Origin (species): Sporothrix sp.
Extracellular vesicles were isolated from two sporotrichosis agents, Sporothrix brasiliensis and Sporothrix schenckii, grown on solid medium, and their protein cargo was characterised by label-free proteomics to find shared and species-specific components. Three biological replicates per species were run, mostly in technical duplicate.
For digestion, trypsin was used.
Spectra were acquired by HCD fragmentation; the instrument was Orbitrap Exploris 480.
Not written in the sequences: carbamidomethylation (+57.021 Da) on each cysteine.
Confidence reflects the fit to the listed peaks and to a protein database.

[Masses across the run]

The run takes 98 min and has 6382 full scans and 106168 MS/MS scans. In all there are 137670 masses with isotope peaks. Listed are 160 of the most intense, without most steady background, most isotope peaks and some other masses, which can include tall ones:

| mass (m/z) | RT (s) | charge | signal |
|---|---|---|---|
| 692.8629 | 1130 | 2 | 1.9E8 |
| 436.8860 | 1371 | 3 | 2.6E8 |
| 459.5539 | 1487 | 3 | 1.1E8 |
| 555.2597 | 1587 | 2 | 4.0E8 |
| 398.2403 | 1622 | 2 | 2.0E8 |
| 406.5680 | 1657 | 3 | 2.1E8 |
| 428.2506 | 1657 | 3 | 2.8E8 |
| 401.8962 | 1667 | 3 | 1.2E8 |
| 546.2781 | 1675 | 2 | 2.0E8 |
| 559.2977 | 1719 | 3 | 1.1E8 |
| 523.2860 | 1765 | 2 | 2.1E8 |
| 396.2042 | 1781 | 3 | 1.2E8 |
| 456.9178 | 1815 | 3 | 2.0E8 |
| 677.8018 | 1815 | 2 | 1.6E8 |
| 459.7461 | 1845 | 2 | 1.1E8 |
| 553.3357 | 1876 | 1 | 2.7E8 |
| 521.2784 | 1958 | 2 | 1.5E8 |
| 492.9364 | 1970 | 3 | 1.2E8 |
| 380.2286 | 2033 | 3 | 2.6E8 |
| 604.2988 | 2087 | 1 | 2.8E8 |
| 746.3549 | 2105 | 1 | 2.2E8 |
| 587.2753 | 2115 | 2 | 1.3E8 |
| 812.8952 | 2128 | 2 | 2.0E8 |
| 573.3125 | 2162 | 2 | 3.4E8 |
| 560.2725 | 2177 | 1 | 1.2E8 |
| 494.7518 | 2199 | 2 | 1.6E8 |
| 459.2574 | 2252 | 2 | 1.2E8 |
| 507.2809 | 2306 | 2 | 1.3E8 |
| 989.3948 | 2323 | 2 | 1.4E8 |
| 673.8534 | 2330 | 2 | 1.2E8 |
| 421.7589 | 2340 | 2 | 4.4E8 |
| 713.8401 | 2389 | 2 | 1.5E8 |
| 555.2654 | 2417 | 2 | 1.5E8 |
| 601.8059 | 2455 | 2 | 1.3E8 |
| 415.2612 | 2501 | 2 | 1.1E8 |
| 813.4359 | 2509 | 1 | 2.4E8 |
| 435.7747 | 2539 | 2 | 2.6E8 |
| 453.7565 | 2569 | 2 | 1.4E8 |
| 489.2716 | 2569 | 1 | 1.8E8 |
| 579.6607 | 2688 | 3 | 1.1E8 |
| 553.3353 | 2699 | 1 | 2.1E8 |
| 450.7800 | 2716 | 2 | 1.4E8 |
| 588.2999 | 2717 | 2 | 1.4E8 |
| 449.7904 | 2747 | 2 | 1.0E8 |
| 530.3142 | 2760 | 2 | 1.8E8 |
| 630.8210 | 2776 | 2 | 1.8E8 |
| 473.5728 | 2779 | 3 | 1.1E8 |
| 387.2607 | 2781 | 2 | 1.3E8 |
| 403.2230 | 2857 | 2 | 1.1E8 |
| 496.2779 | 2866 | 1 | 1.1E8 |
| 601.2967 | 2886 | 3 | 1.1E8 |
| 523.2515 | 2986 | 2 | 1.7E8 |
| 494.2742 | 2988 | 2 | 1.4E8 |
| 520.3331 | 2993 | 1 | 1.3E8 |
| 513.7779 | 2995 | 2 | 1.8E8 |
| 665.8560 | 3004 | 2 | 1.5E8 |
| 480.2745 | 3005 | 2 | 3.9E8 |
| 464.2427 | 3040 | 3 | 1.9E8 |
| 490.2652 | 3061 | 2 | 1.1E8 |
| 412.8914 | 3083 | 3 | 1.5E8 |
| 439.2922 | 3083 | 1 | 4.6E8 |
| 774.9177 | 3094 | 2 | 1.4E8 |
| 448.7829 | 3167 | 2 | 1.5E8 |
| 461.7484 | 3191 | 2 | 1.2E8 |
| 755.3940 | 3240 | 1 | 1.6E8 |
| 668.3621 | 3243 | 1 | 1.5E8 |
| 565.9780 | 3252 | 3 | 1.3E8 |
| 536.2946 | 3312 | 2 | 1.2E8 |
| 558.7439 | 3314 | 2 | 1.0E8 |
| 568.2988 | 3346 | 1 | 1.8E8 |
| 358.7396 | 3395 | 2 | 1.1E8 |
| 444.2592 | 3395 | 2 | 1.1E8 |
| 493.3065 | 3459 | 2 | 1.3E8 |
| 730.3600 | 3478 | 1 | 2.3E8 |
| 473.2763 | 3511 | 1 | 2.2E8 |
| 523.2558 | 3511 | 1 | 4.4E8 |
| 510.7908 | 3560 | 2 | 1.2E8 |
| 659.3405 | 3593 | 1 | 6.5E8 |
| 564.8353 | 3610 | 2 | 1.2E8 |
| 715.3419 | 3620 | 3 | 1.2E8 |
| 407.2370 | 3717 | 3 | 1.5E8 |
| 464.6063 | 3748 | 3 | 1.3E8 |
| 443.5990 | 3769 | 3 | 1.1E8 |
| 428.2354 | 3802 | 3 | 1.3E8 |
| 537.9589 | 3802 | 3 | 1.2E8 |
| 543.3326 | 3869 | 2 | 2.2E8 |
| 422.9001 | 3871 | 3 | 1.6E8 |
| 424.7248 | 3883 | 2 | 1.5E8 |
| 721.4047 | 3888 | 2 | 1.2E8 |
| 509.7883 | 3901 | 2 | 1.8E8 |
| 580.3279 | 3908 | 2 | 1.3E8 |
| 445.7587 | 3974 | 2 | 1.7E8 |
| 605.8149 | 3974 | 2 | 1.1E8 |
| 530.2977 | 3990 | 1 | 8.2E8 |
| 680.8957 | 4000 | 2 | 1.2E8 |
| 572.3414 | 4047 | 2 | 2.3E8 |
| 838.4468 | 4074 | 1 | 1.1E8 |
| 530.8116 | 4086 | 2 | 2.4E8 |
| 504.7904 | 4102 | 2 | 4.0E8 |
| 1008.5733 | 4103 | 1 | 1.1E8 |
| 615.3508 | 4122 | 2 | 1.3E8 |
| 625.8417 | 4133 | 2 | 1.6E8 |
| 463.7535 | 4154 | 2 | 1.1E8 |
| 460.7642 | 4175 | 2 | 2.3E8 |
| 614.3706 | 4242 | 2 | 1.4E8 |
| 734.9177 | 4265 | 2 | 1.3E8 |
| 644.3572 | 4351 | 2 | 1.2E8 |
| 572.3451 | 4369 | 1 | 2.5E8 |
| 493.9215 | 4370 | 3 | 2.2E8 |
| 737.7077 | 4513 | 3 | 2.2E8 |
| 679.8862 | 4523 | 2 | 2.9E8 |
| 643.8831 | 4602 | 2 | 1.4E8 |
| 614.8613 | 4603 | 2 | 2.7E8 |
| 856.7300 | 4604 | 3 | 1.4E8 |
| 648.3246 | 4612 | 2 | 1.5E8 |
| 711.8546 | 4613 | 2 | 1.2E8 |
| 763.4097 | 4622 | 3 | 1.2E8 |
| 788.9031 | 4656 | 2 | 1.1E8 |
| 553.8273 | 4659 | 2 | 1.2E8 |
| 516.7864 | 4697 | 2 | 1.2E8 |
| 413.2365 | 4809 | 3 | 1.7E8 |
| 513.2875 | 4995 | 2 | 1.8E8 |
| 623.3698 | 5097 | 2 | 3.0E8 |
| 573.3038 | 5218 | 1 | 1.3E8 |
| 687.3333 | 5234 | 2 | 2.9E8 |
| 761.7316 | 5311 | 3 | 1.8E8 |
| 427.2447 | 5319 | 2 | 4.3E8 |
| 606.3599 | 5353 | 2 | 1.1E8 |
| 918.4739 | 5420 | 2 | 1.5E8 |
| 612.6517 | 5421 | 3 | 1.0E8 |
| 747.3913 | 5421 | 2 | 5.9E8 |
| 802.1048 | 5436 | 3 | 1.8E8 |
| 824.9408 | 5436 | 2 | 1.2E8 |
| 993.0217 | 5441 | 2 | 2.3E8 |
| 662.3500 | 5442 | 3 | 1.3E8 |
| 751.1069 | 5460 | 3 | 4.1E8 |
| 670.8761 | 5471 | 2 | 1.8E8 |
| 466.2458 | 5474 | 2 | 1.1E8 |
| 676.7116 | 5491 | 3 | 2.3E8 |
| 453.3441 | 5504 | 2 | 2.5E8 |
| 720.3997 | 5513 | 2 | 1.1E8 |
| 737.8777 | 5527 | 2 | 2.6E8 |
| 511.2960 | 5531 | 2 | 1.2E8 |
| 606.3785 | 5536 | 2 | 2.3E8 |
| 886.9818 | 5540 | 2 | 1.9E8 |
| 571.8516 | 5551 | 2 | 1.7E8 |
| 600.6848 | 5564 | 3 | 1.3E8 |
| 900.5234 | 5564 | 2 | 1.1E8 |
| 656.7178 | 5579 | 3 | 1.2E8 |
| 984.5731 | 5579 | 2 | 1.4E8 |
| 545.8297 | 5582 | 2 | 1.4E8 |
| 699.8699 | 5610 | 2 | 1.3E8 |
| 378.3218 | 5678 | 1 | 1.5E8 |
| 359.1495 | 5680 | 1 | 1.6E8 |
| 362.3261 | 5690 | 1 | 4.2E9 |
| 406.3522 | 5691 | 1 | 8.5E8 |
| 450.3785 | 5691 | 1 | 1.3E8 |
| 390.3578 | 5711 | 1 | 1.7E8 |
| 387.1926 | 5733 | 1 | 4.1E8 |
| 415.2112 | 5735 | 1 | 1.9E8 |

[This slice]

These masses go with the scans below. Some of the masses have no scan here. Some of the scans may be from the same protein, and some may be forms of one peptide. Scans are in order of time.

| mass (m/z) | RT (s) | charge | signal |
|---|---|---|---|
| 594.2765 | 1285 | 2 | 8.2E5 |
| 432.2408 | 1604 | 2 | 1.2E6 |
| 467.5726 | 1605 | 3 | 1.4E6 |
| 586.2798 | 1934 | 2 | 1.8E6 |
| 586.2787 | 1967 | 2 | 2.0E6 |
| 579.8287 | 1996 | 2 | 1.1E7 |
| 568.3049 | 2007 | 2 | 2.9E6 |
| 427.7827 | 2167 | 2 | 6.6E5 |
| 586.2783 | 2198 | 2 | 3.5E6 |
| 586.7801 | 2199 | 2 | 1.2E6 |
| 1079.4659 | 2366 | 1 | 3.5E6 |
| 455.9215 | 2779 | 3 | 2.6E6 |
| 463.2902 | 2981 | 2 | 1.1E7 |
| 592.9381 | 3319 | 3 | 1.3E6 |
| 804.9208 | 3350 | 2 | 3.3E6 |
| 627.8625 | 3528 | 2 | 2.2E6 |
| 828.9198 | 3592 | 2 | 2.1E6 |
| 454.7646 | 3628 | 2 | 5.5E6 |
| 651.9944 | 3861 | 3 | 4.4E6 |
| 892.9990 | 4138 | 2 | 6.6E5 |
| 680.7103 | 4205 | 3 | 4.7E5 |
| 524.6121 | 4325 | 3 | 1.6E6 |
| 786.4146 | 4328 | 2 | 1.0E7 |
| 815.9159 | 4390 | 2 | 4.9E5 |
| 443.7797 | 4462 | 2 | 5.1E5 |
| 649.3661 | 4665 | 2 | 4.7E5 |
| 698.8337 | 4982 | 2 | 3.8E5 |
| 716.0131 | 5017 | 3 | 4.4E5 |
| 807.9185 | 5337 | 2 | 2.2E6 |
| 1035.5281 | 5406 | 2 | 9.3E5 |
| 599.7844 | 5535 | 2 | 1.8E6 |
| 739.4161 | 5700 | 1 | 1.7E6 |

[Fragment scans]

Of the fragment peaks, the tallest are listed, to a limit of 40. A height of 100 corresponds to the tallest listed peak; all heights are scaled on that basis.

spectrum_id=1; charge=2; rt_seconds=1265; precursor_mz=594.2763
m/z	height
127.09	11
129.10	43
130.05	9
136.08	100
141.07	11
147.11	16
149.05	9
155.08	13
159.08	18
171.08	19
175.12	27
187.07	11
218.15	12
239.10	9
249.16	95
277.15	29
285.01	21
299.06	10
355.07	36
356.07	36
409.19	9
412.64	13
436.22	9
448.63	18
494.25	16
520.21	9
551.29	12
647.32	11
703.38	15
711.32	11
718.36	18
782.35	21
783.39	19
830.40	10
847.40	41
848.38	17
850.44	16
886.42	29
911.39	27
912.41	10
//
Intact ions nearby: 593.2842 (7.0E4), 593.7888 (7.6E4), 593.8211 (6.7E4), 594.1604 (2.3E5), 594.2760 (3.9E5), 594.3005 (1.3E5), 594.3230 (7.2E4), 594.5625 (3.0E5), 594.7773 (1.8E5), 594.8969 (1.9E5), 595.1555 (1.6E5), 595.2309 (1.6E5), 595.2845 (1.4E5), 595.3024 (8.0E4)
Proposed peptides:
1) YLEAM[Oxidation]QAM[Oxidation]AK (confidence 0.99)
From: Band 7 domain-containing protein (SEUCBS140593_004366, A0ABP0BN04, Sporothrix eucalyptigena)
Marked peaks: 136.08 Imm-Y; 249.16 a2+; 129.10 y1-H2O+; 847.40 y8-CH4SO+; 277.15 b2+; 911.39 y8+; 782.35 y7+; 147.11 y1+; 218.15 y2+; 711.32 y6+; 647.32 y6-CH4SO+; 436.22 y4+

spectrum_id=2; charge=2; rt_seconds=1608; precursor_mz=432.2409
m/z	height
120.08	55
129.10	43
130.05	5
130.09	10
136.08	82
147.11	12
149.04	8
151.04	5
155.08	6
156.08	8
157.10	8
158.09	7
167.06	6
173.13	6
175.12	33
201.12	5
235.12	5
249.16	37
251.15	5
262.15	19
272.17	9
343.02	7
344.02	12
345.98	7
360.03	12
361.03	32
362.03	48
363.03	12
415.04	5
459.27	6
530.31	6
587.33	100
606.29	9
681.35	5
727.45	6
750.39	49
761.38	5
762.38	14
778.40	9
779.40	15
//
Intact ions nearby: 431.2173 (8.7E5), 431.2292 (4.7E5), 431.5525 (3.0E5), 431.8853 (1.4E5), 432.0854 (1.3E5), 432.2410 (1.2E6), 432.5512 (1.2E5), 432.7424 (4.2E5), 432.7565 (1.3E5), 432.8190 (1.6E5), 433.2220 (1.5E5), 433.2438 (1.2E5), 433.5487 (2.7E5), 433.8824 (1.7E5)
Proposed peptides:
1) IYGAANVR (confidence 0.99)
From: Subunit of heteropentameric Replication factor C (RF-C) (RFC3, A0ABP0C4U0, Sporothrix eucalyptigena)
Marked peaks: 587.33 y6+; 136.08 Imm-Y; 750.39 y7+; 249.16 a2+; 175.12 y1+; 158.09 y1-NH3+; 530.31 y5+; 459.27 y4+

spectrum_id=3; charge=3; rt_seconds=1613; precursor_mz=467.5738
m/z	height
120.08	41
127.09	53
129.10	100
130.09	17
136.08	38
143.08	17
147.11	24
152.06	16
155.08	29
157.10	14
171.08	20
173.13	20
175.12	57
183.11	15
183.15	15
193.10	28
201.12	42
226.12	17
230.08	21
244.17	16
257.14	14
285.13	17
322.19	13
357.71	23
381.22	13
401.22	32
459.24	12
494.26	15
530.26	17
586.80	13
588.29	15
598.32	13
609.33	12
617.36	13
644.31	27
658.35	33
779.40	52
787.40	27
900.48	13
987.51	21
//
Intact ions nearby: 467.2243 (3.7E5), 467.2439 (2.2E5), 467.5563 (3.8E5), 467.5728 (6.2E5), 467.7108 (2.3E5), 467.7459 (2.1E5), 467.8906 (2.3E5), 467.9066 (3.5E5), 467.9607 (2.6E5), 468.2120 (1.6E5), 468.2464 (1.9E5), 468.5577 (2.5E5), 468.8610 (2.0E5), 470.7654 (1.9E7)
Proposed peptides:
1) LDNASLEKEPER (confidence 0.99)
From: methionine--tRNA ligase (MES1, A0ABP0BRX2, Sporothrix eucalyptigena)
Marked peaks: 175.12 y1+; 201.12 a2+; 658.35 y5+; 401.22 y3+; 644.31 y11++; 787.40 y6+; 987.51 y8+; 530.26 y4+; 494.26 y8++; 586.80 y10++; 900.48 y7+

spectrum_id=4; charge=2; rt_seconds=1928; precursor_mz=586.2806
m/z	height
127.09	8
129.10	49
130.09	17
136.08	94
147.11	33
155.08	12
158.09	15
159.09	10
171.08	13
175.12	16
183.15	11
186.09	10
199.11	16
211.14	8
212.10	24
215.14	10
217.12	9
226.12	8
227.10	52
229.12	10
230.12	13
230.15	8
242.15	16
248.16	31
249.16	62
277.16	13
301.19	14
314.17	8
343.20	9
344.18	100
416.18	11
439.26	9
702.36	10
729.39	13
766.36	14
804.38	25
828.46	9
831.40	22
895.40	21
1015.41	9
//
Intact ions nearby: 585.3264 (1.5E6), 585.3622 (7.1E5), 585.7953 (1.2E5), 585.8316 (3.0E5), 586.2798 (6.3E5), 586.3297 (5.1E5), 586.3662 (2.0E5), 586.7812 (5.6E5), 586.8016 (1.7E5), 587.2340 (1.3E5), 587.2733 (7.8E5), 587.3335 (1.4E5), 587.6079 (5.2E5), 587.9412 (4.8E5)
Compared with scan 1, this peptide measures about 15.99 Da lighter. Recurring here: that scan's b2+ and y1+. Moved by the same mass: scan 1's y7+ to 766.36, y8+ to 895.40.
Proposed peptides:
1) YLEAM[Oxidation]QAMAK (confidence 0.60)
2) YLEAMQAM[Oxidation]AK (confidence 0.30)
From: Band 7 domain-containing protein (SEUCBS140593_004366, A0ABP0BN04, Sporothrix eucalyptigena)
Marked peaks for the first candidate: 136.08 Imm-Y; 249.16 a2+; 129.10 y1-H2O+; 147.11 y1+; 831.40 y8-CH4SO+; 895.40 y8+; 130.09 y1-NH3+; 766.36 y7+; 277.16 b2+; 702.36 y7-CH4SO+; 314.17 LEA internal

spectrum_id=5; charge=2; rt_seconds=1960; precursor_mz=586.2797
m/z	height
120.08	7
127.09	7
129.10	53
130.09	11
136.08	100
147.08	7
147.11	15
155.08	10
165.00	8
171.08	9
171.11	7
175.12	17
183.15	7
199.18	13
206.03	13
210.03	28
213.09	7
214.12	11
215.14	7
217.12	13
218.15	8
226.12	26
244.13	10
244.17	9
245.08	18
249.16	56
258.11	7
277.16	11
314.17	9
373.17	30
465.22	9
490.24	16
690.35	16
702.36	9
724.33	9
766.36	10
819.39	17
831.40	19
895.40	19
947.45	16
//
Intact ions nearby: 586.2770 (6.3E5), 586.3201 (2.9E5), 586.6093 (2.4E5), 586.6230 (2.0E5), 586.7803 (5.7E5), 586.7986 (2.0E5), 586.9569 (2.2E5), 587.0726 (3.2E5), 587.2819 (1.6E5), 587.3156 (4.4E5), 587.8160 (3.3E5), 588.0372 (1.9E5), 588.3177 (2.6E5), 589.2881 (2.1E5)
Against scan 1, the neutral mass is about 15.99 Da lighter. Shared peaks include that scan's b2+, y1+ and y2+. Shifted by that mass: that scan's y7+ to 766.36, y8+ to 895.40.
Proposed peptides:
1) YLEAM[Oxidation]QAMAK (confidence 0.60)
2) YLEAMQAM[Oxidation]AK (confidence 0.30)
From: Band 7 domain-containing protein (SEUCBS140593_004366, A0ABP0BN04, Sporothrix eucalyptigena)
Marked peaks for the first candidate: 136.08 Imm-Y; 249.16 a2+; 129.10 y1-H2O+; 831.40 y8-CH4SO+; 895.40 y8+; 147.11 y1+; 130.09 y1-NH3+; 277.16 b2+; 766.36 y7+; 702.36 y7-CH4SO+; 314.17 LEA internal; 218.15 y2+

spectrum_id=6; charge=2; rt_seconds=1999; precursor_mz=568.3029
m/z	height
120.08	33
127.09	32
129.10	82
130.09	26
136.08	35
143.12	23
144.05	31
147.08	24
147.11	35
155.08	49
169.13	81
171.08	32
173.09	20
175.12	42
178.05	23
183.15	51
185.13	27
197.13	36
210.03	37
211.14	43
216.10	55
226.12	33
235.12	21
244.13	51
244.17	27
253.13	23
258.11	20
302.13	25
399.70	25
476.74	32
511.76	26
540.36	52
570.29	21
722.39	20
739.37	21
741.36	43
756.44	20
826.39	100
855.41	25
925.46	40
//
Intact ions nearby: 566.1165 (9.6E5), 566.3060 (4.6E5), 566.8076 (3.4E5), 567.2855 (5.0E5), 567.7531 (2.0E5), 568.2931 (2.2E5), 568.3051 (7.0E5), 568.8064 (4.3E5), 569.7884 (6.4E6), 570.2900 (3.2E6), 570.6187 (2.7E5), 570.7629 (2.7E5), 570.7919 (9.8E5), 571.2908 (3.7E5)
Proposed peptides:
1) LPVSATYQEK (confidence 0.99)
From: 3'(2'),5'-bisphosphate nucleotidase (MET22, A0ABP0BS17, Sporothrix eucalyptigena)
Marked peaks: 826.39 y7+; 129.10 y1-H2O+; 183.15 a2+; 211.14 b2+; 925.46 y8+; 147.11 y1+; 136.08 Imm-Y; 130.09 y1-NH3+; 511.76 y9++

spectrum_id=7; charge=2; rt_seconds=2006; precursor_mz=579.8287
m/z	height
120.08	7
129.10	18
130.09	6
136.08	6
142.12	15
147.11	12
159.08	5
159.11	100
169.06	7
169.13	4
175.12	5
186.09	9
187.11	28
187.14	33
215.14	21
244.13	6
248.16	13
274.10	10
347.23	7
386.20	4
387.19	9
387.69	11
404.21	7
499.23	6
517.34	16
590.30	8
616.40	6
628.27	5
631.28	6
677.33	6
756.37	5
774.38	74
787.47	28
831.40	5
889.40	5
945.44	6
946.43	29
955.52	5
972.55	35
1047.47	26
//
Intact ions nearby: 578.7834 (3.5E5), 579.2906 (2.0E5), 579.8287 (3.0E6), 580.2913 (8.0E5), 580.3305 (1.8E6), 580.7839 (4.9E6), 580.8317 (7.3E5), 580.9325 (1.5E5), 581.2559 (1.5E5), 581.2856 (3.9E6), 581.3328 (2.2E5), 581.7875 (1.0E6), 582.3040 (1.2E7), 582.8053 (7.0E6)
Proposed peptides:
1) SVGQGNVGLVTK (confidence 0.99)
From: Band 7 domain-containing protein (SEUCBS140593_004366, A0ABP0BN04, Sporothrix eucalyptigena)
Marked peaks: 159.11 a2+; 972.55 y10+; 787.47 y8+; 187.11 b2+; 129.10 y1-H2O+; 517.34 y5+; 248.16 y2+; 147.11 y1+; 186.09 GQ internal; 347.23 y3+; 616.40 y6+; 130.09 y1-NH3+; 244.13 b3+; 955.52 y10-NH3+

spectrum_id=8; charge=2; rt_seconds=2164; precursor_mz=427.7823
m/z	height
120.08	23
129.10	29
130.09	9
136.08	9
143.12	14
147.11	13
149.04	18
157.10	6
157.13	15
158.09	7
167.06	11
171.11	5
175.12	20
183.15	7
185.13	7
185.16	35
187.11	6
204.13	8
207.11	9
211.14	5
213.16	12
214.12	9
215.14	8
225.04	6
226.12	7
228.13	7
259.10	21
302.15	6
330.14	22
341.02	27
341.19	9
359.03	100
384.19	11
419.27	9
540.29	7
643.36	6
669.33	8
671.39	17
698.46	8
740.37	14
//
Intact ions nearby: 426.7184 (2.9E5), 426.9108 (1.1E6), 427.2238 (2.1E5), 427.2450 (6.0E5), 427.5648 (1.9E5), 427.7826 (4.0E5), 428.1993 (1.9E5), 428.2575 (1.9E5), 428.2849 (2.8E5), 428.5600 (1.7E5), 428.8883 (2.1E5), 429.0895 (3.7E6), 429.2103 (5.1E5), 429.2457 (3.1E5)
Proposed peptides:
1) RPSLLIR (confidence 0.45)
From: Small ribosomal subunit protein mS29 (SEPCBS119000_003781, A0ABP0DPT6, Sporothrix epigloea), if the peptide is right
Marked peaks: 175.12 y1+; 341.19 b3+; 419.27 prec-NH3++; 698.46 y6+; 158.09 y1-NH3+

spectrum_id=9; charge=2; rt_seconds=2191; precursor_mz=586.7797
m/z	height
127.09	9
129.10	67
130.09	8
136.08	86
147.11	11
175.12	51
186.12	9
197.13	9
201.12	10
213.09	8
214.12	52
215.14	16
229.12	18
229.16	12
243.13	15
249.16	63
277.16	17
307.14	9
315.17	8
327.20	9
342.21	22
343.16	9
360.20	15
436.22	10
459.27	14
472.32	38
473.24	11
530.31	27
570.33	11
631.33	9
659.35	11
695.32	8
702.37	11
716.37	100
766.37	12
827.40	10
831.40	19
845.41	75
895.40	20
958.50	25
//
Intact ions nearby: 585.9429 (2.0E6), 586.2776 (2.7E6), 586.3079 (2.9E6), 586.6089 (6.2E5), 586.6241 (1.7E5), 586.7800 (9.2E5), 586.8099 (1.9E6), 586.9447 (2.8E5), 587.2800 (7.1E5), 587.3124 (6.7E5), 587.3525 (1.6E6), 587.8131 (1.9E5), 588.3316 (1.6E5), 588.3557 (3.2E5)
Proposed peptides:
1) YLEAMQAM[Oxidation]AK isolated at M+1 (confidence 0.80)
2) YLEAM[Oxidation]QAMAK isolated at M+1 (confidence 0.05)
From: Band 7 domain-containing protein (SEUCBS140593_004366, A0ABP0BN04, Sporothrix eucalyptigena)
Marked peaks for the first candidate: 136.08 Imm-Y; 129.10 y1-H2O+; 249.16 a2+; 895.40 y8+; 831.40 y8-CH4SO+; 277.16 b2+; 766.37 y7+; 147.11 y1+; 702.37 y7-CH4SO+; 201.12 y2-NH3+; 436.22 y4+; 130.09 y1-NH3+; 695.32 y6+

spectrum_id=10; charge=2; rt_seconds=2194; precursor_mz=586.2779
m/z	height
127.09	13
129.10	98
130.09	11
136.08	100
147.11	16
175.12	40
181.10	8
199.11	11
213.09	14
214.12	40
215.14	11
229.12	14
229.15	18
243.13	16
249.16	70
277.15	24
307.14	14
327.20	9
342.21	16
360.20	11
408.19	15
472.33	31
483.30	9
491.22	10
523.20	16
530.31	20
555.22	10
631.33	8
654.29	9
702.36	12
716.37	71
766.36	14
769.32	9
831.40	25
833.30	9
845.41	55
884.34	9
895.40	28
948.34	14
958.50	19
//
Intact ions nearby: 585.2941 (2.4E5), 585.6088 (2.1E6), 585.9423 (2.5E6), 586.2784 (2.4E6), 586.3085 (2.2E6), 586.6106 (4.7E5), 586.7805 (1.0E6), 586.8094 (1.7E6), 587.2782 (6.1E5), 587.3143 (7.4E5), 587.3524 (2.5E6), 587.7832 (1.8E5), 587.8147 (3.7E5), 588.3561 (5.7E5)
Compared with scan 1, this peptide measures about 16.00 Da lighter. The peaks in common include that scan's b2+ and y1+. Shifted by that mass: that scan's y7+ to 766.36, y8+ to 895.40.
Proposed peptides:
1) YLEAM[Oxidation]QAMAK (confidence 0.60)
2) YLEAMQAM[Oxidation]AK (confidence 0.30)
From: Band 7 domain-containing protein (SEUCBS140593_004366, A0ABP0BN04, Sporothrix eucalyptigena)
Marked peaks for the first candidate: 136.08 Imm-Y; 129.10 y1-H2O+; 249.16 a2+; 895.40 y8+; 831.40 y8-CH4SO+; 277.15 b2+; 147.11 y1+; 766.36 y7+; 702.36 y7-CH4SO+; 130.09 y1-NH3+

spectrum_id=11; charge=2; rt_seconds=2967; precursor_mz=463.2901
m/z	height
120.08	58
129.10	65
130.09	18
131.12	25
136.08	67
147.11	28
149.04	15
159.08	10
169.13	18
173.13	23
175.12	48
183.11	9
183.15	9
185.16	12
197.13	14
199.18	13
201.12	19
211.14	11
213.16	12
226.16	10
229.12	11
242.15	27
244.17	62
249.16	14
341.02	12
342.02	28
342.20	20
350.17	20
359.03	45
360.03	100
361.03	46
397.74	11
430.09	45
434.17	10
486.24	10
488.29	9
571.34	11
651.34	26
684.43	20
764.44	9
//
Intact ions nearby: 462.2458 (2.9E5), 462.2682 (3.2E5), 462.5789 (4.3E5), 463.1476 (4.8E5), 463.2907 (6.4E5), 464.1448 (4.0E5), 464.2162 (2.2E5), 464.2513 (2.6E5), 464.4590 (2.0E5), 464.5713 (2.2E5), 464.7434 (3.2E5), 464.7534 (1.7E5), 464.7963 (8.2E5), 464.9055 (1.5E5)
Proposed peptides:
1) IQIVEVPK (confidence 0.98)
From: Band 7 domain-containing protein (SEUCBS140593_004366, A0ABP0BN04, Sporothrix eucalyptigena)
Marked peaks: 129.10 y1-H2O+; 244.17 y2+; 147.11 y1+; 242.15 b2+; 684.43 y6+; 130.09 y1-NH3+; 571.34 y5+; 397.74 y7-H2O++; 226.16 y2-H2O+

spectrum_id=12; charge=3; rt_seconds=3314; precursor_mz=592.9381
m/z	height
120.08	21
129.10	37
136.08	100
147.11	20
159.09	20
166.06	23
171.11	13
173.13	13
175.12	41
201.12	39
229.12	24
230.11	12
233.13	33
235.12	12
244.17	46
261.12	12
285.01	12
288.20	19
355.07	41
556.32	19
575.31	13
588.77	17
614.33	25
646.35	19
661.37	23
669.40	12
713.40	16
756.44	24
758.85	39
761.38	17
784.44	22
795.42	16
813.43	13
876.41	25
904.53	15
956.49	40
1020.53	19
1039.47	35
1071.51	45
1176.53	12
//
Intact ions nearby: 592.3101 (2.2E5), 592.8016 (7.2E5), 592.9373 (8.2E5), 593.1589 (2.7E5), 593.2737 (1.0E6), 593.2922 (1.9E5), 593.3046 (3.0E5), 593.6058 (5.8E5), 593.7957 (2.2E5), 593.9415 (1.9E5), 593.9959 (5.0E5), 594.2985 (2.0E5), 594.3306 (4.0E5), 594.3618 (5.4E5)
Proposed peptides:
1) YPPGWHYDDAGTEIR (confidence 0.99)
From: D-xylose reductase (xyl1, A0ABP0DXQ5, Sporothrix epigloea)
Marked peaks: 136.08 Imm-Y; 175.12 y1+; 758.85 y13++; 1039.47 y9+; 233.13 a2+; 876.41 y8+; 159.09 Imm-W; 646.35 y6+; 288.20 y2+; 588.77 y10++; 761.38 y7+; 261.12 b2+; 1176.53 y10+; 230.11 AGT internal

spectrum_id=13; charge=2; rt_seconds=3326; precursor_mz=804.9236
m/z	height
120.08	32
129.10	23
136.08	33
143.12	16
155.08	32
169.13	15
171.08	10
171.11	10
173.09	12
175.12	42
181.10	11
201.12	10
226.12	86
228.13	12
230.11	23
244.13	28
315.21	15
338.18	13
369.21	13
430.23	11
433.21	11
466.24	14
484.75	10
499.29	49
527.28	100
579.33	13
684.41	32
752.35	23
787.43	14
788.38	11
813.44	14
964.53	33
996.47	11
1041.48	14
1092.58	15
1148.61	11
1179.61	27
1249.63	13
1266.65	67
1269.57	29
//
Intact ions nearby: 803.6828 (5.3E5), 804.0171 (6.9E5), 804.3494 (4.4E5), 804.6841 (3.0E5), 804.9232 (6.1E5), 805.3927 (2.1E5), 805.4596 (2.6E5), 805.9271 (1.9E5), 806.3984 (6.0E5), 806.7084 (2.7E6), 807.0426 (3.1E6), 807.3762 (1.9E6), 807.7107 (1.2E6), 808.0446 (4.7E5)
Proposed peptides:
1) ATAVSSQGNTLLQYR (confidence 0.99)
From: methionine--tRNA ligase (MES1, A0ABP0BRX2, Sporothrix eucalyptigena)
Marked peaks: 226.12 b3-H2O+; 1266.65 y11+; 175.12 y1+; 136.08 Imm-Y; 964.53 y8+; 155.08 b2-H2O+; 244.13 b3+; 1179.61 y10+; 143.12 AV-CO internal; 1092.58 y9+; 466.24 y3+; 338.18 y2+; 579.33 y4+; 1249.63 y11-NH3+; 173.09 b2+; 430.23 b5+; 171.11 AV internal

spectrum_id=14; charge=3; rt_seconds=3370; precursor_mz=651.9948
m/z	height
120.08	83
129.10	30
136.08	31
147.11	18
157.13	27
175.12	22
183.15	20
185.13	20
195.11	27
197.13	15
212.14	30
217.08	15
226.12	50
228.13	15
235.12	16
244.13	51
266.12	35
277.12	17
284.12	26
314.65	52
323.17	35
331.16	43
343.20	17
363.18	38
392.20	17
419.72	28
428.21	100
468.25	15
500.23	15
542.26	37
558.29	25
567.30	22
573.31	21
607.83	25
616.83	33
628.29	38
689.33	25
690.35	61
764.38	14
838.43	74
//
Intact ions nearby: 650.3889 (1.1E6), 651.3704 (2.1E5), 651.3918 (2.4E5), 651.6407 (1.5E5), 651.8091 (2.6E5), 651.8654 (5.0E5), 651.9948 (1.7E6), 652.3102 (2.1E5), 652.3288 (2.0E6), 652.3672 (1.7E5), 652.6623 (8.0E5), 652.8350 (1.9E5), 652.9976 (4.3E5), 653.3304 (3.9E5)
Proposed peptides: not identified

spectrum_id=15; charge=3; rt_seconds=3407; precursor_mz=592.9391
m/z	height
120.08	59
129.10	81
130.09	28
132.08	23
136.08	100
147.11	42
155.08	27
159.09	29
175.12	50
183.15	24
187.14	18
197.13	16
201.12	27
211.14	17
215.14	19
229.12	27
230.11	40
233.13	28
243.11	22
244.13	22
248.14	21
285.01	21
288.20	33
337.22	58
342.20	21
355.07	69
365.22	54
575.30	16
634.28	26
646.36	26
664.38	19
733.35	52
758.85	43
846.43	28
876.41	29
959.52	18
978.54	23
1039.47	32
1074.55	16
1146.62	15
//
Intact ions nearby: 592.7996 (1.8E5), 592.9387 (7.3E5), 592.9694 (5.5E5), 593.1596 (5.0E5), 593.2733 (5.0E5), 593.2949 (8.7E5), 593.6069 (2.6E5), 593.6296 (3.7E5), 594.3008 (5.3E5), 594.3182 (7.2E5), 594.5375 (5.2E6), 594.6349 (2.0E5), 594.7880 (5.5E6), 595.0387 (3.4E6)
Same precursor as scan 12, but 2 min later. The peaks in common include scan 12's y1+, y2+, y6+, y8+, y9+ and y13++.
Proposed peptides:
1) YPPGWHYDDAGTEIR (confidence 0.90)
From: D-xylose reductase (xyl1, A0ABP0DXQ5, Sporothrix epigloea)
Marked peaks: 136.08 Imm-Y; 175.12 y1+; 758.85 y13++; 230.11 AGT internal; 288.20 y2+; 1039.47 y9+; 159.09 Imm-W; 876.41 y8+; 233.13 a2+; 646.36 y6+

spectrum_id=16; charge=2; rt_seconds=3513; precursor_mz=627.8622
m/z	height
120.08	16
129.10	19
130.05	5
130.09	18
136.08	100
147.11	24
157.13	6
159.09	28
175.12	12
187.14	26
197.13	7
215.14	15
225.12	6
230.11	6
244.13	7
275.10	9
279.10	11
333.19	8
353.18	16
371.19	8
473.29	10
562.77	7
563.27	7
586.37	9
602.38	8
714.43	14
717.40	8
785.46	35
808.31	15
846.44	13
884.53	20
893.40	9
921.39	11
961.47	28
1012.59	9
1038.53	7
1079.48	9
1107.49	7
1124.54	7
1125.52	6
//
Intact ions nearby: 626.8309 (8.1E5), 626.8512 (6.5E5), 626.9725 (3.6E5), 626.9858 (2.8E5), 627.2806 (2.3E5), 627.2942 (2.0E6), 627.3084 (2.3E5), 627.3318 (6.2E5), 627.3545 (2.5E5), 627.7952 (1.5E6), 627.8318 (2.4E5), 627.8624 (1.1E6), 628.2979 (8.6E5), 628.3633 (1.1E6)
Proposed peptides:
1) ELQVAQLAVQR (confidence 0.99)
From: 3'(2'),5'-bisphosphate nucleotidase (MET22, A0ABP0BS17, Sporothrix eucalyptigena)
Marked peaks: 785.46 y7+; 884.53 y8+; 353.18 b3-H2O+; 215.14 a2+; 714.43 y6+; 175.12 y1+; 473.29 y4+; 586.37 y5+; 1012.59 y9+; 371.19 b3+; 225.12 b2-H2O+

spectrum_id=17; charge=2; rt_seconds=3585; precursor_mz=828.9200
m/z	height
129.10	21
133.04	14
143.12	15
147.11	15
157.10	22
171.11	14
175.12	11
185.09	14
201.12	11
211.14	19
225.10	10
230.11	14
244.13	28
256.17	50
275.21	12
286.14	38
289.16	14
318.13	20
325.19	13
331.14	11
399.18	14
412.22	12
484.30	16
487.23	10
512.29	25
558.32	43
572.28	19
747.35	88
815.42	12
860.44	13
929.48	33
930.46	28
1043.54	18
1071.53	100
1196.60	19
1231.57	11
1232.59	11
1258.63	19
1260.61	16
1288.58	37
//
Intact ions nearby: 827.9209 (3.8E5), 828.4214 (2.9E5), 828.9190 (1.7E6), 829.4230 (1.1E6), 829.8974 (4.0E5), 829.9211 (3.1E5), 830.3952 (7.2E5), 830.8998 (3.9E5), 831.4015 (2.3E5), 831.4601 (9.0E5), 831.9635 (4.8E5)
Proposed peptides:
1) VGVLGCPNLPTDDATK (confidence 0.99)
From: 3'(2'),5'-bisphosphate nucleotidase (MET22, A0ABP0BS17, Sporothrix eucalyptigena)
Marked peaks: 1071.53 y10+; 747.35 y7+; 256.17 b3+; 1288.58 y12+; 157.10 b2+; 129.10 a2+; 147.11 y1+; 133.04 Imm-C(cam); 860.44 y8+; 325.19 PNL internal; 331.14 LGC internal; 1231.57 y11+

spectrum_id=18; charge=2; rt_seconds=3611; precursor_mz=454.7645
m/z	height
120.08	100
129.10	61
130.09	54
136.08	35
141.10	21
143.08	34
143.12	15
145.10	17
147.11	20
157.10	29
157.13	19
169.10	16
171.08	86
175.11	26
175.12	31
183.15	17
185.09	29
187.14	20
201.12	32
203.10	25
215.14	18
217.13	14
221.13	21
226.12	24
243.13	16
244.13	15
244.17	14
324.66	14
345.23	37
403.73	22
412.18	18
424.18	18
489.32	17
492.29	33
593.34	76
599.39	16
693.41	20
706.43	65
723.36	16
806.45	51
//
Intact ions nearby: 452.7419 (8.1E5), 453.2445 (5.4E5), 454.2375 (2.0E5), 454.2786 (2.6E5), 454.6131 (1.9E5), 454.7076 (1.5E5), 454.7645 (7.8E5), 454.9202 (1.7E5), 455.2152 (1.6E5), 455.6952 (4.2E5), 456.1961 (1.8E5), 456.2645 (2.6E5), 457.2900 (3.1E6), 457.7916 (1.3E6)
Proposed peptides:
1) TTLTFLGR (confidence 0.99)
From: Mitochondrial import receptor protein (TOM22, A0ABP0B170, Sporothrix eucalyptigena)
Marked peaks: 120.08 Imm-F; 593.34 y5+; 706.43 y6+; 345.23 y3+; 492.29 y4+; 175.12 y1+; 185.09 b2-H2O+; 175.11 a2+; 203.10 b2+

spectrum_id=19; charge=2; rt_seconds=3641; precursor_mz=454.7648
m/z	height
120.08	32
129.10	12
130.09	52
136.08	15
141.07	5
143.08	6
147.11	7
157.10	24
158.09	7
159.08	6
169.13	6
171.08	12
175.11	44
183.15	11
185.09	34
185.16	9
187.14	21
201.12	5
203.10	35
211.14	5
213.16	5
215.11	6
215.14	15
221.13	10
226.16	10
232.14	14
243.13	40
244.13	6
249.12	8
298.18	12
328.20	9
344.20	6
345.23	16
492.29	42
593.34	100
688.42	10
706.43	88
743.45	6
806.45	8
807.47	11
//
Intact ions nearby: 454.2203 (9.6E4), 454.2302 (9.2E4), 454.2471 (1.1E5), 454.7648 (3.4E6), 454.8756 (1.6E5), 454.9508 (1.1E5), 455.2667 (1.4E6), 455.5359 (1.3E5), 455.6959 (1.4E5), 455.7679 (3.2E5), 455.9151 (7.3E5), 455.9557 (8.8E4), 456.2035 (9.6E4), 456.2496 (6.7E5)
Same precursor as scan 18. Shared peaks include scan 18's b2+, y3+, y4+, y5+ and y6+.
Proposed peptides:
1) TTLTFLGR (confidence 0.99)
From: Mitochondrial import receptor protein (TOM22, A0ABP0B170, Sporothrix eucalyptigena)
Marked peaks: 593.34 y5+; 706.43 y6+; 175.11 a2+; 492.29 y4+; 203.10 b2+; 185.09 b2-H2O+; 120.08 Imm-F; 187.14 TL-CO internal; 345.23 y3+; 215.14 TL internal; 232.14 y2+; 298.18 b3-H2O+; 807.47 y7+; 221.13 TF-CO internal; 688.42 y6-H2O+; 328.20 y3-NH3+; 249.12 TF internal; 158.09 y1-NH3+; 215.11 y2-NH3+

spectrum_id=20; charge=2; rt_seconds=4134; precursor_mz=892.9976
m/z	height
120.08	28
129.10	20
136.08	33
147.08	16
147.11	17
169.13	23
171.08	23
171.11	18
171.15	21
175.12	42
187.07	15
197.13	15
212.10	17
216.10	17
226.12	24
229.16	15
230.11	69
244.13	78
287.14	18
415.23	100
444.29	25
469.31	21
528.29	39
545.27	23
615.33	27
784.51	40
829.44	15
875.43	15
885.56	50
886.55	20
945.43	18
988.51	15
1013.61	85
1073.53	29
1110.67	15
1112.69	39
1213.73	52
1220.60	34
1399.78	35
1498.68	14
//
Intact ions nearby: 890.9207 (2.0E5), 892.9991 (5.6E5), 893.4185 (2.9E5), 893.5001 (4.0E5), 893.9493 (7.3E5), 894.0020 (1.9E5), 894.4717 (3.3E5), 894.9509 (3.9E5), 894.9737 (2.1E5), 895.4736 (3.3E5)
Proposed peptides:
1) VASGAGETVQTGALVGVIR (confidence 0.99)
From: Subunit of heteropentameric Replication factor C (RF-C) (RFC3, A0ABP0C4U0, Sporothrix eucalyptigena)
Marked peaks: 1013.61 y10+; 230.11 TGA internal; 1213.73 y12+; 885.56 y9+; 175.12 y1+; 784.51 y8+; 1112.69 y11+; 1399.78 y14+; 444.29 y4+; 287.14 QTG internal; 171.11 b2+; 212.10 TGA-H2O internal; 216.10 ASG internal

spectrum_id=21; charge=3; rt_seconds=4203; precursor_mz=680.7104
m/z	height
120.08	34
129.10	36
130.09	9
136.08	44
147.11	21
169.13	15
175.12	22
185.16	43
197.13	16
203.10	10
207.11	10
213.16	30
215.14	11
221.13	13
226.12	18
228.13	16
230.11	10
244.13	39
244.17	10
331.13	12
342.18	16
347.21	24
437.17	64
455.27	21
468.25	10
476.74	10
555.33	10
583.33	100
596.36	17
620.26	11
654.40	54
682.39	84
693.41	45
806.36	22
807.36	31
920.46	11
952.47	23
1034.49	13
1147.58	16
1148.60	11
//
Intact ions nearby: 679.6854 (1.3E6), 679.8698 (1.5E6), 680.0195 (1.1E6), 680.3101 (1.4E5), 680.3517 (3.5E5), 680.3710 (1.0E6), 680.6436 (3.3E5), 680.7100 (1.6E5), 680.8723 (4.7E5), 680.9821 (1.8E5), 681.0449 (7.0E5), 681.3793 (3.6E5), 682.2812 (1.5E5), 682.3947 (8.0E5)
Proposed peptides:
1) VLSEEHPVLLTEPPLNPR (confidence 0.60)
From: Centractin (ARP1, A0ABP0C2R2, Sporothrix eucalyptigena), if the peptide is right
Marked peaks: 693.41 y6+; 185.16 a2+; 213.16 b2+; 347.21 y6++; 175.12 y1+; 596.36 y5+

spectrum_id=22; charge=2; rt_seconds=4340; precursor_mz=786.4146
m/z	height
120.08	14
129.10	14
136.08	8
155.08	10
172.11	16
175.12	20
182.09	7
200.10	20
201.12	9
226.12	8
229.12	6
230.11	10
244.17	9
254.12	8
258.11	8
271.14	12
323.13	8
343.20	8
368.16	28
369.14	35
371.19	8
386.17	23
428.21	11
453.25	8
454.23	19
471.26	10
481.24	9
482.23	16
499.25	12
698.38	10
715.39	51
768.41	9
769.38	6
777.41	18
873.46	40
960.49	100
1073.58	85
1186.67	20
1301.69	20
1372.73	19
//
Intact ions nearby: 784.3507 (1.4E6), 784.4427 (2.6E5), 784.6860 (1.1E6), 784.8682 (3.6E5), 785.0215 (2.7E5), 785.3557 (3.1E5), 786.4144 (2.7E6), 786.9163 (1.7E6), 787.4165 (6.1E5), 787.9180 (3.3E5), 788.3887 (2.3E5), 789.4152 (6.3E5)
Proposed peptides:
1) QAADILSSAPAMQIR (confidence 0.99)
From: Band 7 domain-containing protein (SEUCBS140593_004366, A0ABP0BN04, Sporothrix eucalyptigena)
Marked peaks: 960.49 y9+; 1073.58 y10+; 715.39 y6+; 873.46 y8+; 369.14 b4-NH3+; 368.16 b4-H2O+; 386.17 b4+; 200.10 b2+; 1301.69 y12+; 175.12 y1+; 1186.67 y11+; 1372.73 y13+; 777.41 prec-H2O++; 482.23 b5-NH3+; 172.11 a2+; 271.14 b3+; 499.25 b5+; 471.26 a5+; 481.24 b5-H2O+; 201.12 LS internal; 258.11 AAD internal; 254.12 b3-NH3+; 371.19 AADI internal; 182.09 b2-H2O+; 229.12 DI internal

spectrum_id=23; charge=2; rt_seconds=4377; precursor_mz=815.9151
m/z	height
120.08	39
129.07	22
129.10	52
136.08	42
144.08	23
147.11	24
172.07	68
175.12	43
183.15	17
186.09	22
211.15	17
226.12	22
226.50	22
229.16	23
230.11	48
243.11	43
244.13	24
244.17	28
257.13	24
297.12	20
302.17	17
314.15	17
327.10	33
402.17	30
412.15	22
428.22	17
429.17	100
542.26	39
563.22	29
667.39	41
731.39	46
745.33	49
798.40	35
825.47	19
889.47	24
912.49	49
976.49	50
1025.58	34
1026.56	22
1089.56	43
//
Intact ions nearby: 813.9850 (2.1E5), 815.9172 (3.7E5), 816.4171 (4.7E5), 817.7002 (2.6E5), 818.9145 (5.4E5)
Proposed peptides:
1) [Carbamyl]-QAADILSSAPAM[Oxidation]QIR (confidence 0.90)
From: Band 7 domain-containing protein (SEUCBS140593_004366, A0ABP0BN04, Sporothrix eucalyptigena)
Marked peaks: 429.17 b4+; 172.07 b1+; 976.49 y9+; 912.49 y9-CH4SO+; 731.39 y6+; 243.11 b2+; 175.12 y1+; 1089.56 y10+; 667.39 y6-CH4SO+; 542.26 b5+; 1025.58 y10-CH4SO+; 144.08 a1+; 412.15 b4-NH3+; 297.12 b3-NH3+; 314.15 b3+

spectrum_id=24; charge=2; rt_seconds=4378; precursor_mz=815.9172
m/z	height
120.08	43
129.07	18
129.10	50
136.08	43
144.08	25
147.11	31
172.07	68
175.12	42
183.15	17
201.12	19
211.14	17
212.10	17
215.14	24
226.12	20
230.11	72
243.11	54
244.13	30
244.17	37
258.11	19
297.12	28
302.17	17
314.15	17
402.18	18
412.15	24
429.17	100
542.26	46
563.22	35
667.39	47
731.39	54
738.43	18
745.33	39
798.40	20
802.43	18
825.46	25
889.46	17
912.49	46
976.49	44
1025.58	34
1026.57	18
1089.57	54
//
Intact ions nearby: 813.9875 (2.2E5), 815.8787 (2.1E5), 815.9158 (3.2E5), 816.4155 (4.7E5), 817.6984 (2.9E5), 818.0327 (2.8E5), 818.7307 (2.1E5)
The same precursor as scan 23 and at about the same time. Shared peaks include scan 23's b2+, b3+, b4+, b5+, y1+, y6+, y9+ and y10+.
Proposed peptides:
1) [Carbamyl]-QAADILSSAPAM[Oxidation]QIR (confidence 0.90)
From: Band 7 domain-containing protein (SEUCBS140593_004366, A0ABP0BN04, Sporothrix eucalyptigena)
Marked peaks: 429.17 b4+; 172.07 b1+; 1089.57 y10+; 243.11 b2+; 731.39 y6+; 542.26 b5+; 912.49 y9-CH4SO+; 976.49 y9+; 175.12 y1+; 297.12 b3-NH3+; 144.08 a1+; 825.46 y8-CH4SO+; 412.15 b4-NH3+; 258.11 AAD internal; 201.12 LS internal; 802.43 y7+; 738.43 y7-CH4SO+; 889.46 y8+; 314.15 b3+

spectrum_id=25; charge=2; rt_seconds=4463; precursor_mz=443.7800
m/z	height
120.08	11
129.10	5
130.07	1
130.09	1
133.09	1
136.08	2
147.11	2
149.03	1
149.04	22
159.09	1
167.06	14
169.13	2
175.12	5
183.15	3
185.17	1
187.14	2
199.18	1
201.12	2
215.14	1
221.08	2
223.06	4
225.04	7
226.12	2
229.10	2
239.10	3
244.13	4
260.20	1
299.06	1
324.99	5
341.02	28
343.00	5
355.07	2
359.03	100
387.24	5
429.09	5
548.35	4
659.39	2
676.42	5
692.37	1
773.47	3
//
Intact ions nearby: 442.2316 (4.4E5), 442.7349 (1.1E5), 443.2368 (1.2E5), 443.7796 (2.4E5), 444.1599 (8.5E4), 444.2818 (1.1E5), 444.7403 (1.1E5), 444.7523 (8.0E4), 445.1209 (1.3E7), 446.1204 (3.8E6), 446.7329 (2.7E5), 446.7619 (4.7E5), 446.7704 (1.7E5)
Proposed peptides:
1) LPQFLLR (confidence 0.90)
From: DNA mismatch repair protein Mlh1 (mlh1, A0ABP0AXW8, Sporothrix eucalyptigena)
Marked peaks: 120.08 Imm-F; 676.42 y5+; 387.24 y6++; 175.12 y1+; 548.35 y4+; 773.47 y6+; 183.15 a2+; 659.39 y5-NH3+

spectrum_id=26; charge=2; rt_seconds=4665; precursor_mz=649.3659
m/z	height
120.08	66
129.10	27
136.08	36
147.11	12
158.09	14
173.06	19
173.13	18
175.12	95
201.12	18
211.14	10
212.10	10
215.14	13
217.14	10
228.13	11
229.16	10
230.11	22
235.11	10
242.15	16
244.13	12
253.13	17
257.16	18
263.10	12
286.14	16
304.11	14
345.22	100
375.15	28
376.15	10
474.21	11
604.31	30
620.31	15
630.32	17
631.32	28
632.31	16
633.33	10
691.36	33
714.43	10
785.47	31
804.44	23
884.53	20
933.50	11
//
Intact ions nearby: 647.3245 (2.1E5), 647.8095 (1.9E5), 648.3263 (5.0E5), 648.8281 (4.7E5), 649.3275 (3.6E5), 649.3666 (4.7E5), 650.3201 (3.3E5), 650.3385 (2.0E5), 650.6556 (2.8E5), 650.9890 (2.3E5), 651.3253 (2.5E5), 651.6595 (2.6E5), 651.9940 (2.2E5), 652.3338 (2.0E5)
Relative to scan 16, the neutral mass is about 43.01 Da heavier. Shared peaks include scan 16's y1+, y6+, y7+ and y8+.
Proposed peptides:
1) [Carbamyl]-ELQVAQLAVQR (confidence 0.90)
From: 3'(2'),5'-bisphosphate nucleotidase (MET22, A0ABP0BS17, Sporothrix eucalyptigena)
Marked peaks: 175.12 y1+; 785.47 y7+; 884.53 y8+; 173.06 b1+; 286.14 b2+; 158.09 y1-NH3+; 714.43 y6+

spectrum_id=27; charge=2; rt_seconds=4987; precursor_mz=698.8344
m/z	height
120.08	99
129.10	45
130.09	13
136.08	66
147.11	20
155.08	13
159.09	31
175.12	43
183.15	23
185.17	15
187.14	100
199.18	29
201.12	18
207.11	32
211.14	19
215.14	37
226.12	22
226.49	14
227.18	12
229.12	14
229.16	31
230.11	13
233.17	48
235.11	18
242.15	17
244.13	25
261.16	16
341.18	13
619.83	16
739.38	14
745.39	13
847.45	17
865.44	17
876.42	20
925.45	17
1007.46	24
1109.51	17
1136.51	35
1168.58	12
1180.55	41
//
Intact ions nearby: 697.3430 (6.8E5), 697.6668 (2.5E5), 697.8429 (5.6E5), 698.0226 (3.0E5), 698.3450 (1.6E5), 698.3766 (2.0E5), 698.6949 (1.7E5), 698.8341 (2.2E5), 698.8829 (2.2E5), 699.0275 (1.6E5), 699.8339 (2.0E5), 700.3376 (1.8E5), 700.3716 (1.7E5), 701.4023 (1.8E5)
Proposed peptides:
1) FIEMMEQLAER (confidence 0.99)
From: Stress response protein NST1 (NST1, A0ABP0CME5, Sporothrix eucalyptigena)
Marked peaks: 120.08 Imm-F; 233.17 a2+; 175.12 y1+; 1136.51 y9+; 1007.46 y8+; 876.42 y7+; 261.16 b2+; 745.39 y6+

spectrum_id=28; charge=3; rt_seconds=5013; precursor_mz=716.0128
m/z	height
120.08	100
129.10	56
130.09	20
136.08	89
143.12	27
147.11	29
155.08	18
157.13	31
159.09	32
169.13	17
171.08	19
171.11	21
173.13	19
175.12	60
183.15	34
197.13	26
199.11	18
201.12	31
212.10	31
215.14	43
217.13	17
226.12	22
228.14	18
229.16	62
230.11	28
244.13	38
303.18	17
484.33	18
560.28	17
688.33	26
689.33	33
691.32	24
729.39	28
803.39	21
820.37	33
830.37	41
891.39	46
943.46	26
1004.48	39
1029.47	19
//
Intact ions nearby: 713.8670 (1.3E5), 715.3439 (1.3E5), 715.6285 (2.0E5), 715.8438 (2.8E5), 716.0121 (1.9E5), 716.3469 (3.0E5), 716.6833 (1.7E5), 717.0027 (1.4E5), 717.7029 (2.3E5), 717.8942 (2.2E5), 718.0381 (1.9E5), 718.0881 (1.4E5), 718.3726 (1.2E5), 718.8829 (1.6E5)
Proposed peptides:
1) ALSWAEEQNILAMEQEQR (confidence 0.90)
From: Mitochondrial import receptor protein (TOM22, A0ABP0B170, Sporothrix eucalyptigena)
Marked peaks: 175.12 y1+; 891.39 y7+; 1004.48 y8+; 820.37 y6+; 689.33 y5+; 159.09 Imm-W; 157.13 a2+; 1029.47 b9+; 303.18 y2+; 560.28 y4+

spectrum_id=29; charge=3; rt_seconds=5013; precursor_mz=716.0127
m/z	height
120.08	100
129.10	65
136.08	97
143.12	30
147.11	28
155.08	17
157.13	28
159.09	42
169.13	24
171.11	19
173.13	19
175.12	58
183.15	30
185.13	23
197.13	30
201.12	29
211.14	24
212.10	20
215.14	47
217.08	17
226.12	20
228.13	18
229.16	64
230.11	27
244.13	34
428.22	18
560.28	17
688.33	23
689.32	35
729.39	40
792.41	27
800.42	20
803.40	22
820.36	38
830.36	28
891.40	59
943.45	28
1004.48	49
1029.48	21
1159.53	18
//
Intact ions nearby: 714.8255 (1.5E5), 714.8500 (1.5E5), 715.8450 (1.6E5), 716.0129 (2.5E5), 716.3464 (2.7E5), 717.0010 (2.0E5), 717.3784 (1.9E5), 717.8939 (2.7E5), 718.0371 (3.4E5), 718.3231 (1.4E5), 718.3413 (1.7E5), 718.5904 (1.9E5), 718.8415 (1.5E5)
Same precursor as scan 28 and at about the same time. Shared peaks include scan 28's y1+, y4+, y5+, y6+, y7+ and y8+.
Proposed peptides:
1) ALSWAEEQNILAMEQEQR (confidence 0.90)
From: Mitochondrial import receptor protein (TOM22, A0ABP0B170, Sporothrix eucalyptigena)
Marked peaks: 891.40 y7+; 175.12 y1+; 1004.48 y8+; 159.09 Imm-W; 820.36 y6+; 689.32 y5+; 157.13 a2+; 185.13 b2+; 560.28 y4+

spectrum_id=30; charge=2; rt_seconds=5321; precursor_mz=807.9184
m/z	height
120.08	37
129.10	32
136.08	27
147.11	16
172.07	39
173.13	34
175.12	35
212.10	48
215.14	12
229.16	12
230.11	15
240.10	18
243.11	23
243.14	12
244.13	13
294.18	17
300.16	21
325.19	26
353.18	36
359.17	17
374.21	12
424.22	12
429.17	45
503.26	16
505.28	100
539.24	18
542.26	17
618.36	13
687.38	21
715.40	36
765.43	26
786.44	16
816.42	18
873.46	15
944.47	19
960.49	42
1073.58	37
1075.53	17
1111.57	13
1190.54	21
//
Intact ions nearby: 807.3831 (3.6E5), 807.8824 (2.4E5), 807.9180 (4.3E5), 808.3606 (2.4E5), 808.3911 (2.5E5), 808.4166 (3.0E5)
Relative to scan 23, the neutral mass is about 15.99 Da lighter. Recurring here: scan 23's b1+, b2+, b4+, b5+ and y1+. Moved by the same mass: scan 23's y6+ to 715.40, y9+ to 960.49, y10+ to 1073.58.
Proposed peptides:
1) [Carbamyl]-QAADILSSAPAMQIR (confidence 0.90)
From: Band 7 domain-containing protein (SEUCBS140593_004366, A0ABP0BN04, Sporothrix eucalyptigena)
Marked peaks: 429.17 b4+; 960.49 y9+; 172.07 b1+; 1073.58 y10+; 715.40 y6+; 175.12 y1+; 243.11 b2+; 300.16 ADI internal; 542.26 b5+; 786.44 y7+; 873.46 y8+

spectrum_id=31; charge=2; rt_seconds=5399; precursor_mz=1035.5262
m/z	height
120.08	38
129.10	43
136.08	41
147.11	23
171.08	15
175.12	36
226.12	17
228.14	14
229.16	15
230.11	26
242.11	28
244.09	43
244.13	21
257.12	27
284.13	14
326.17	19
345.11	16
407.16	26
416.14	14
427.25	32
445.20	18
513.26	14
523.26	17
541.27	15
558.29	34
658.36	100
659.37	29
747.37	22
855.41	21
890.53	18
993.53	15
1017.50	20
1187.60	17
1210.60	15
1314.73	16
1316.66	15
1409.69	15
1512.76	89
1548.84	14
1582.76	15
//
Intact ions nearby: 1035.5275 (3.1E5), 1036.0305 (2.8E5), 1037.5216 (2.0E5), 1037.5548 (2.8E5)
Proposed peptides: none found

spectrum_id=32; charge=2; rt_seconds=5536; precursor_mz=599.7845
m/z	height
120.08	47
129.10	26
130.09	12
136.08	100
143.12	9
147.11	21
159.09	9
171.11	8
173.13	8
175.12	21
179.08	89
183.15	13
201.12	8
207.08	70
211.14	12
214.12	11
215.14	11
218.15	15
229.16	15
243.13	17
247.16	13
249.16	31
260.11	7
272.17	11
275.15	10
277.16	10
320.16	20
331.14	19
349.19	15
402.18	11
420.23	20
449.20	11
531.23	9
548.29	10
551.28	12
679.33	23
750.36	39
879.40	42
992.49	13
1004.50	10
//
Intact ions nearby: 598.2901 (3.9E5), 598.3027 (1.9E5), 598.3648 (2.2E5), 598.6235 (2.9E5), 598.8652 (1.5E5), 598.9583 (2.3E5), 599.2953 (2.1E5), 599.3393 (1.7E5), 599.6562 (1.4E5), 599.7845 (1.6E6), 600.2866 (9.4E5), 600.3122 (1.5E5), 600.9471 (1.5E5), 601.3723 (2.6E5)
Proposed peptides:
1) [Carbamyl]-YLEAMQAMAK (confidence 0.90)
From: Band 7 domain-containing protein (SEUCBS140593_004366, A0ABP0BN04, Sporothrix eucalyptigena)
Marked peaks: 136.08 Imm-Y; 179.08 a1+; 207.08 b1+; 879.40 y8+; 750.36 y7+; 129.10 y1-H2O+; 679.33 y6+; 147.11 y1+; 320.16 b2+; 420.23 y4+; 331.14 AMQ internal; 243.13 LE internal; 349.19 y3+; 218.15 y2+; 992.49 y9+; 130.09 y1-NH3+; 449.20 b3+; 215.14 LE-CO internal; 402.18 AMQA internal; 548.29 y5+; 201.12 y2-NH3+; 260.11 MQ internal

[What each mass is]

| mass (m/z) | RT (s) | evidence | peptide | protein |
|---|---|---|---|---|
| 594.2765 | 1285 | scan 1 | YLEAM[Oxidation]QAM[Oxidation]AK | Band 7 domain-containing protein (A0ABP0BN04) |
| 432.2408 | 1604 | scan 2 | IYGAANVR | RFC3 |
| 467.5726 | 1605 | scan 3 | LDNASLEKEPER | MES1 |
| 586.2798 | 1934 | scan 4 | YLEAM[Oxidation]QAMAK (site uncertain) | Band 7 domain-containing protein (A0ABP0BN04) |
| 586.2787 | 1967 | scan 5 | YLEAM[Oxidation]QAMAK (site uncertain) | Band 7 domain-containing protein (A0ABP0BN04) |
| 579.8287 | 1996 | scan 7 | SVGQGNVGLVTK | Band 7 domain-containing protein (A0ABP0BN04) |
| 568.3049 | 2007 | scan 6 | LPVSATYQEK | MET22 |
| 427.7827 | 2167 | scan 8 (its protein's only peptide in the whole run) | RPSLLIR (only a guess) | Small ribosomal subunit protein mS29 (A0ABP0DPT6), if the peptide is right (rests on one peptide) |
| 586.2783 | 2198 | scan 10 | YLEAM[Oxidation]QAMAK (site uncertain) | Band 7 domain-containing protein (A0ABP0BN04) |
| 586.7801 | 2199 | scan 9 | YLEAMQAM[Oxidation]AK isolated at M+1 (site uncertain) | Band 7 domain-containing protein (A0ABP0BN04) |
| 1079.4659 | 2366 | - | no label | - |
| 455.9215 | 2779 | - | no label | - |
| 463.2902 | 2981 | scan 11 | IQIVEVPK | Band 7 domain-containing protein (A0ABP0BN04) |
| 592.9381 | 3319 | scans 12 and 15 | YPPGWHYDDAGTEIR | xyl1 |
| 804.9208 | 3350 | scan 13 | ATAVSSQGNTLLQYR | MES1 |
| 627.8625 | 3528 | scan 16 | ELQVAQLAVQR | MET22 |
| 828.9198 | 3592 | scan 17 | VGVLGCPNLPTDDATK | MET22 |
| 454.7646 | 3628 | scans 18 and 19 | TTLTFLGR | TOM22 |
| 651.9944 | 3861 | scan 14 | no label | - |
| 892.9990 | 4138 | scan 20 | VASGAGETVQTGALVGVIR | RFC3 |
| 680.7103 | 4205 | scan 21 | VLSEEHPVLLTEPPLNPR (uncertain) | ARP1, if the peptide is right |
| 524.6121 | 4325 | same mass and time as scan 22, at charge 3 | QAADILSSAPAMQIR | Band 7 domain-containing protein (A0ABP0BN04) |
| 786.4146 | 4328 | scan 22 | QAADILSSAPAMQIR | Band 7 domain-containing protein (A0ABP0BN04) |
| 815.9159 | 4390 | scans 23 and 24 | [Carbamyl]-QAADILSSAPAM[Oxidation]QIR | Band 7 domain-containing protein (A0ABP0BN04) |
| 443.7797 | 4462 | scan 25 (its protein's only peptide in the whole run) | LPQFLLR | mlh1 (rests on one peptide) |
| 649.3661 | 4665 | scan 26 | [Carbamyl]-ELQVAQLAVQR | MET22 |
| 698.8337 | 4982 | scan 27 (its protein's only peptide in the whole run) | FIEMMEQLAER | NST1 (rests on one peptide) |
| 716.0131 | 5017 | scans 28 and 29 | ALSWAEEQNILAMEQEQR | TOM22 |
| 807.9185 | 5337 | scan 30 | [Carbamyl]-QAADILSSAPAMQIR | Band 7 domain-containing protein (A0ABP0BN04) |
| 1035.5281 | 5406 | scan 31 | no label | - |
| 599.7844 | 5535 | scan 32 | [Carbamyl]-YLEAMQAMAK | Band 7 domain-containing protein (A0ABP0BN04) |
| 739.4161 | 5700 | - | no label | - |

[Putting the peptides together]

- Scans 1, 4, 5, 7, 9, 10, 11, 22, 23, 24, 30 and 32: 4 peptides of Band 7 domain-containing protein (SEUCBS140593_004366, A0ABP0BN04, Sporothrix eucalyptigena). These scans cover residues 100-111, 140-147 and 278-302 of its 364 residues.
- Scans 2 and 20: 2 peptides of Subunit of heteropentameric Replication factor C (RF-C) (RFC3, A0ABP0C4U0, Sporothrix eucalyptigena). These scans cover residues 100-107 and 372-390 of its 398 residues.
- Scans 3 and 13: 2 peptides of methionine--tRNA ligase (MES1, A0ABP0BRX2, Sporothrix eucalyptigena). These scans cover residues 467-493 of its 648 residues.
- Scans 6, 16, 17 and 26: 3 peptides of 3'(2'),5'-bisphosphate nucleotidase (MET22, A0ABP0BS17, Sporothrix eucalyptigena). These scans cover residues 97-107, 252-267 and 378-387 of its 451 residues.
- Scans 18, 19, 28 and 29: 2 peptides of Mitochondrial import receptor protein (TOM22, A0ABP0B170, Sporothrix eucalyptigena). These scans cover residues 76-83 and 100-117 of its 156 residues.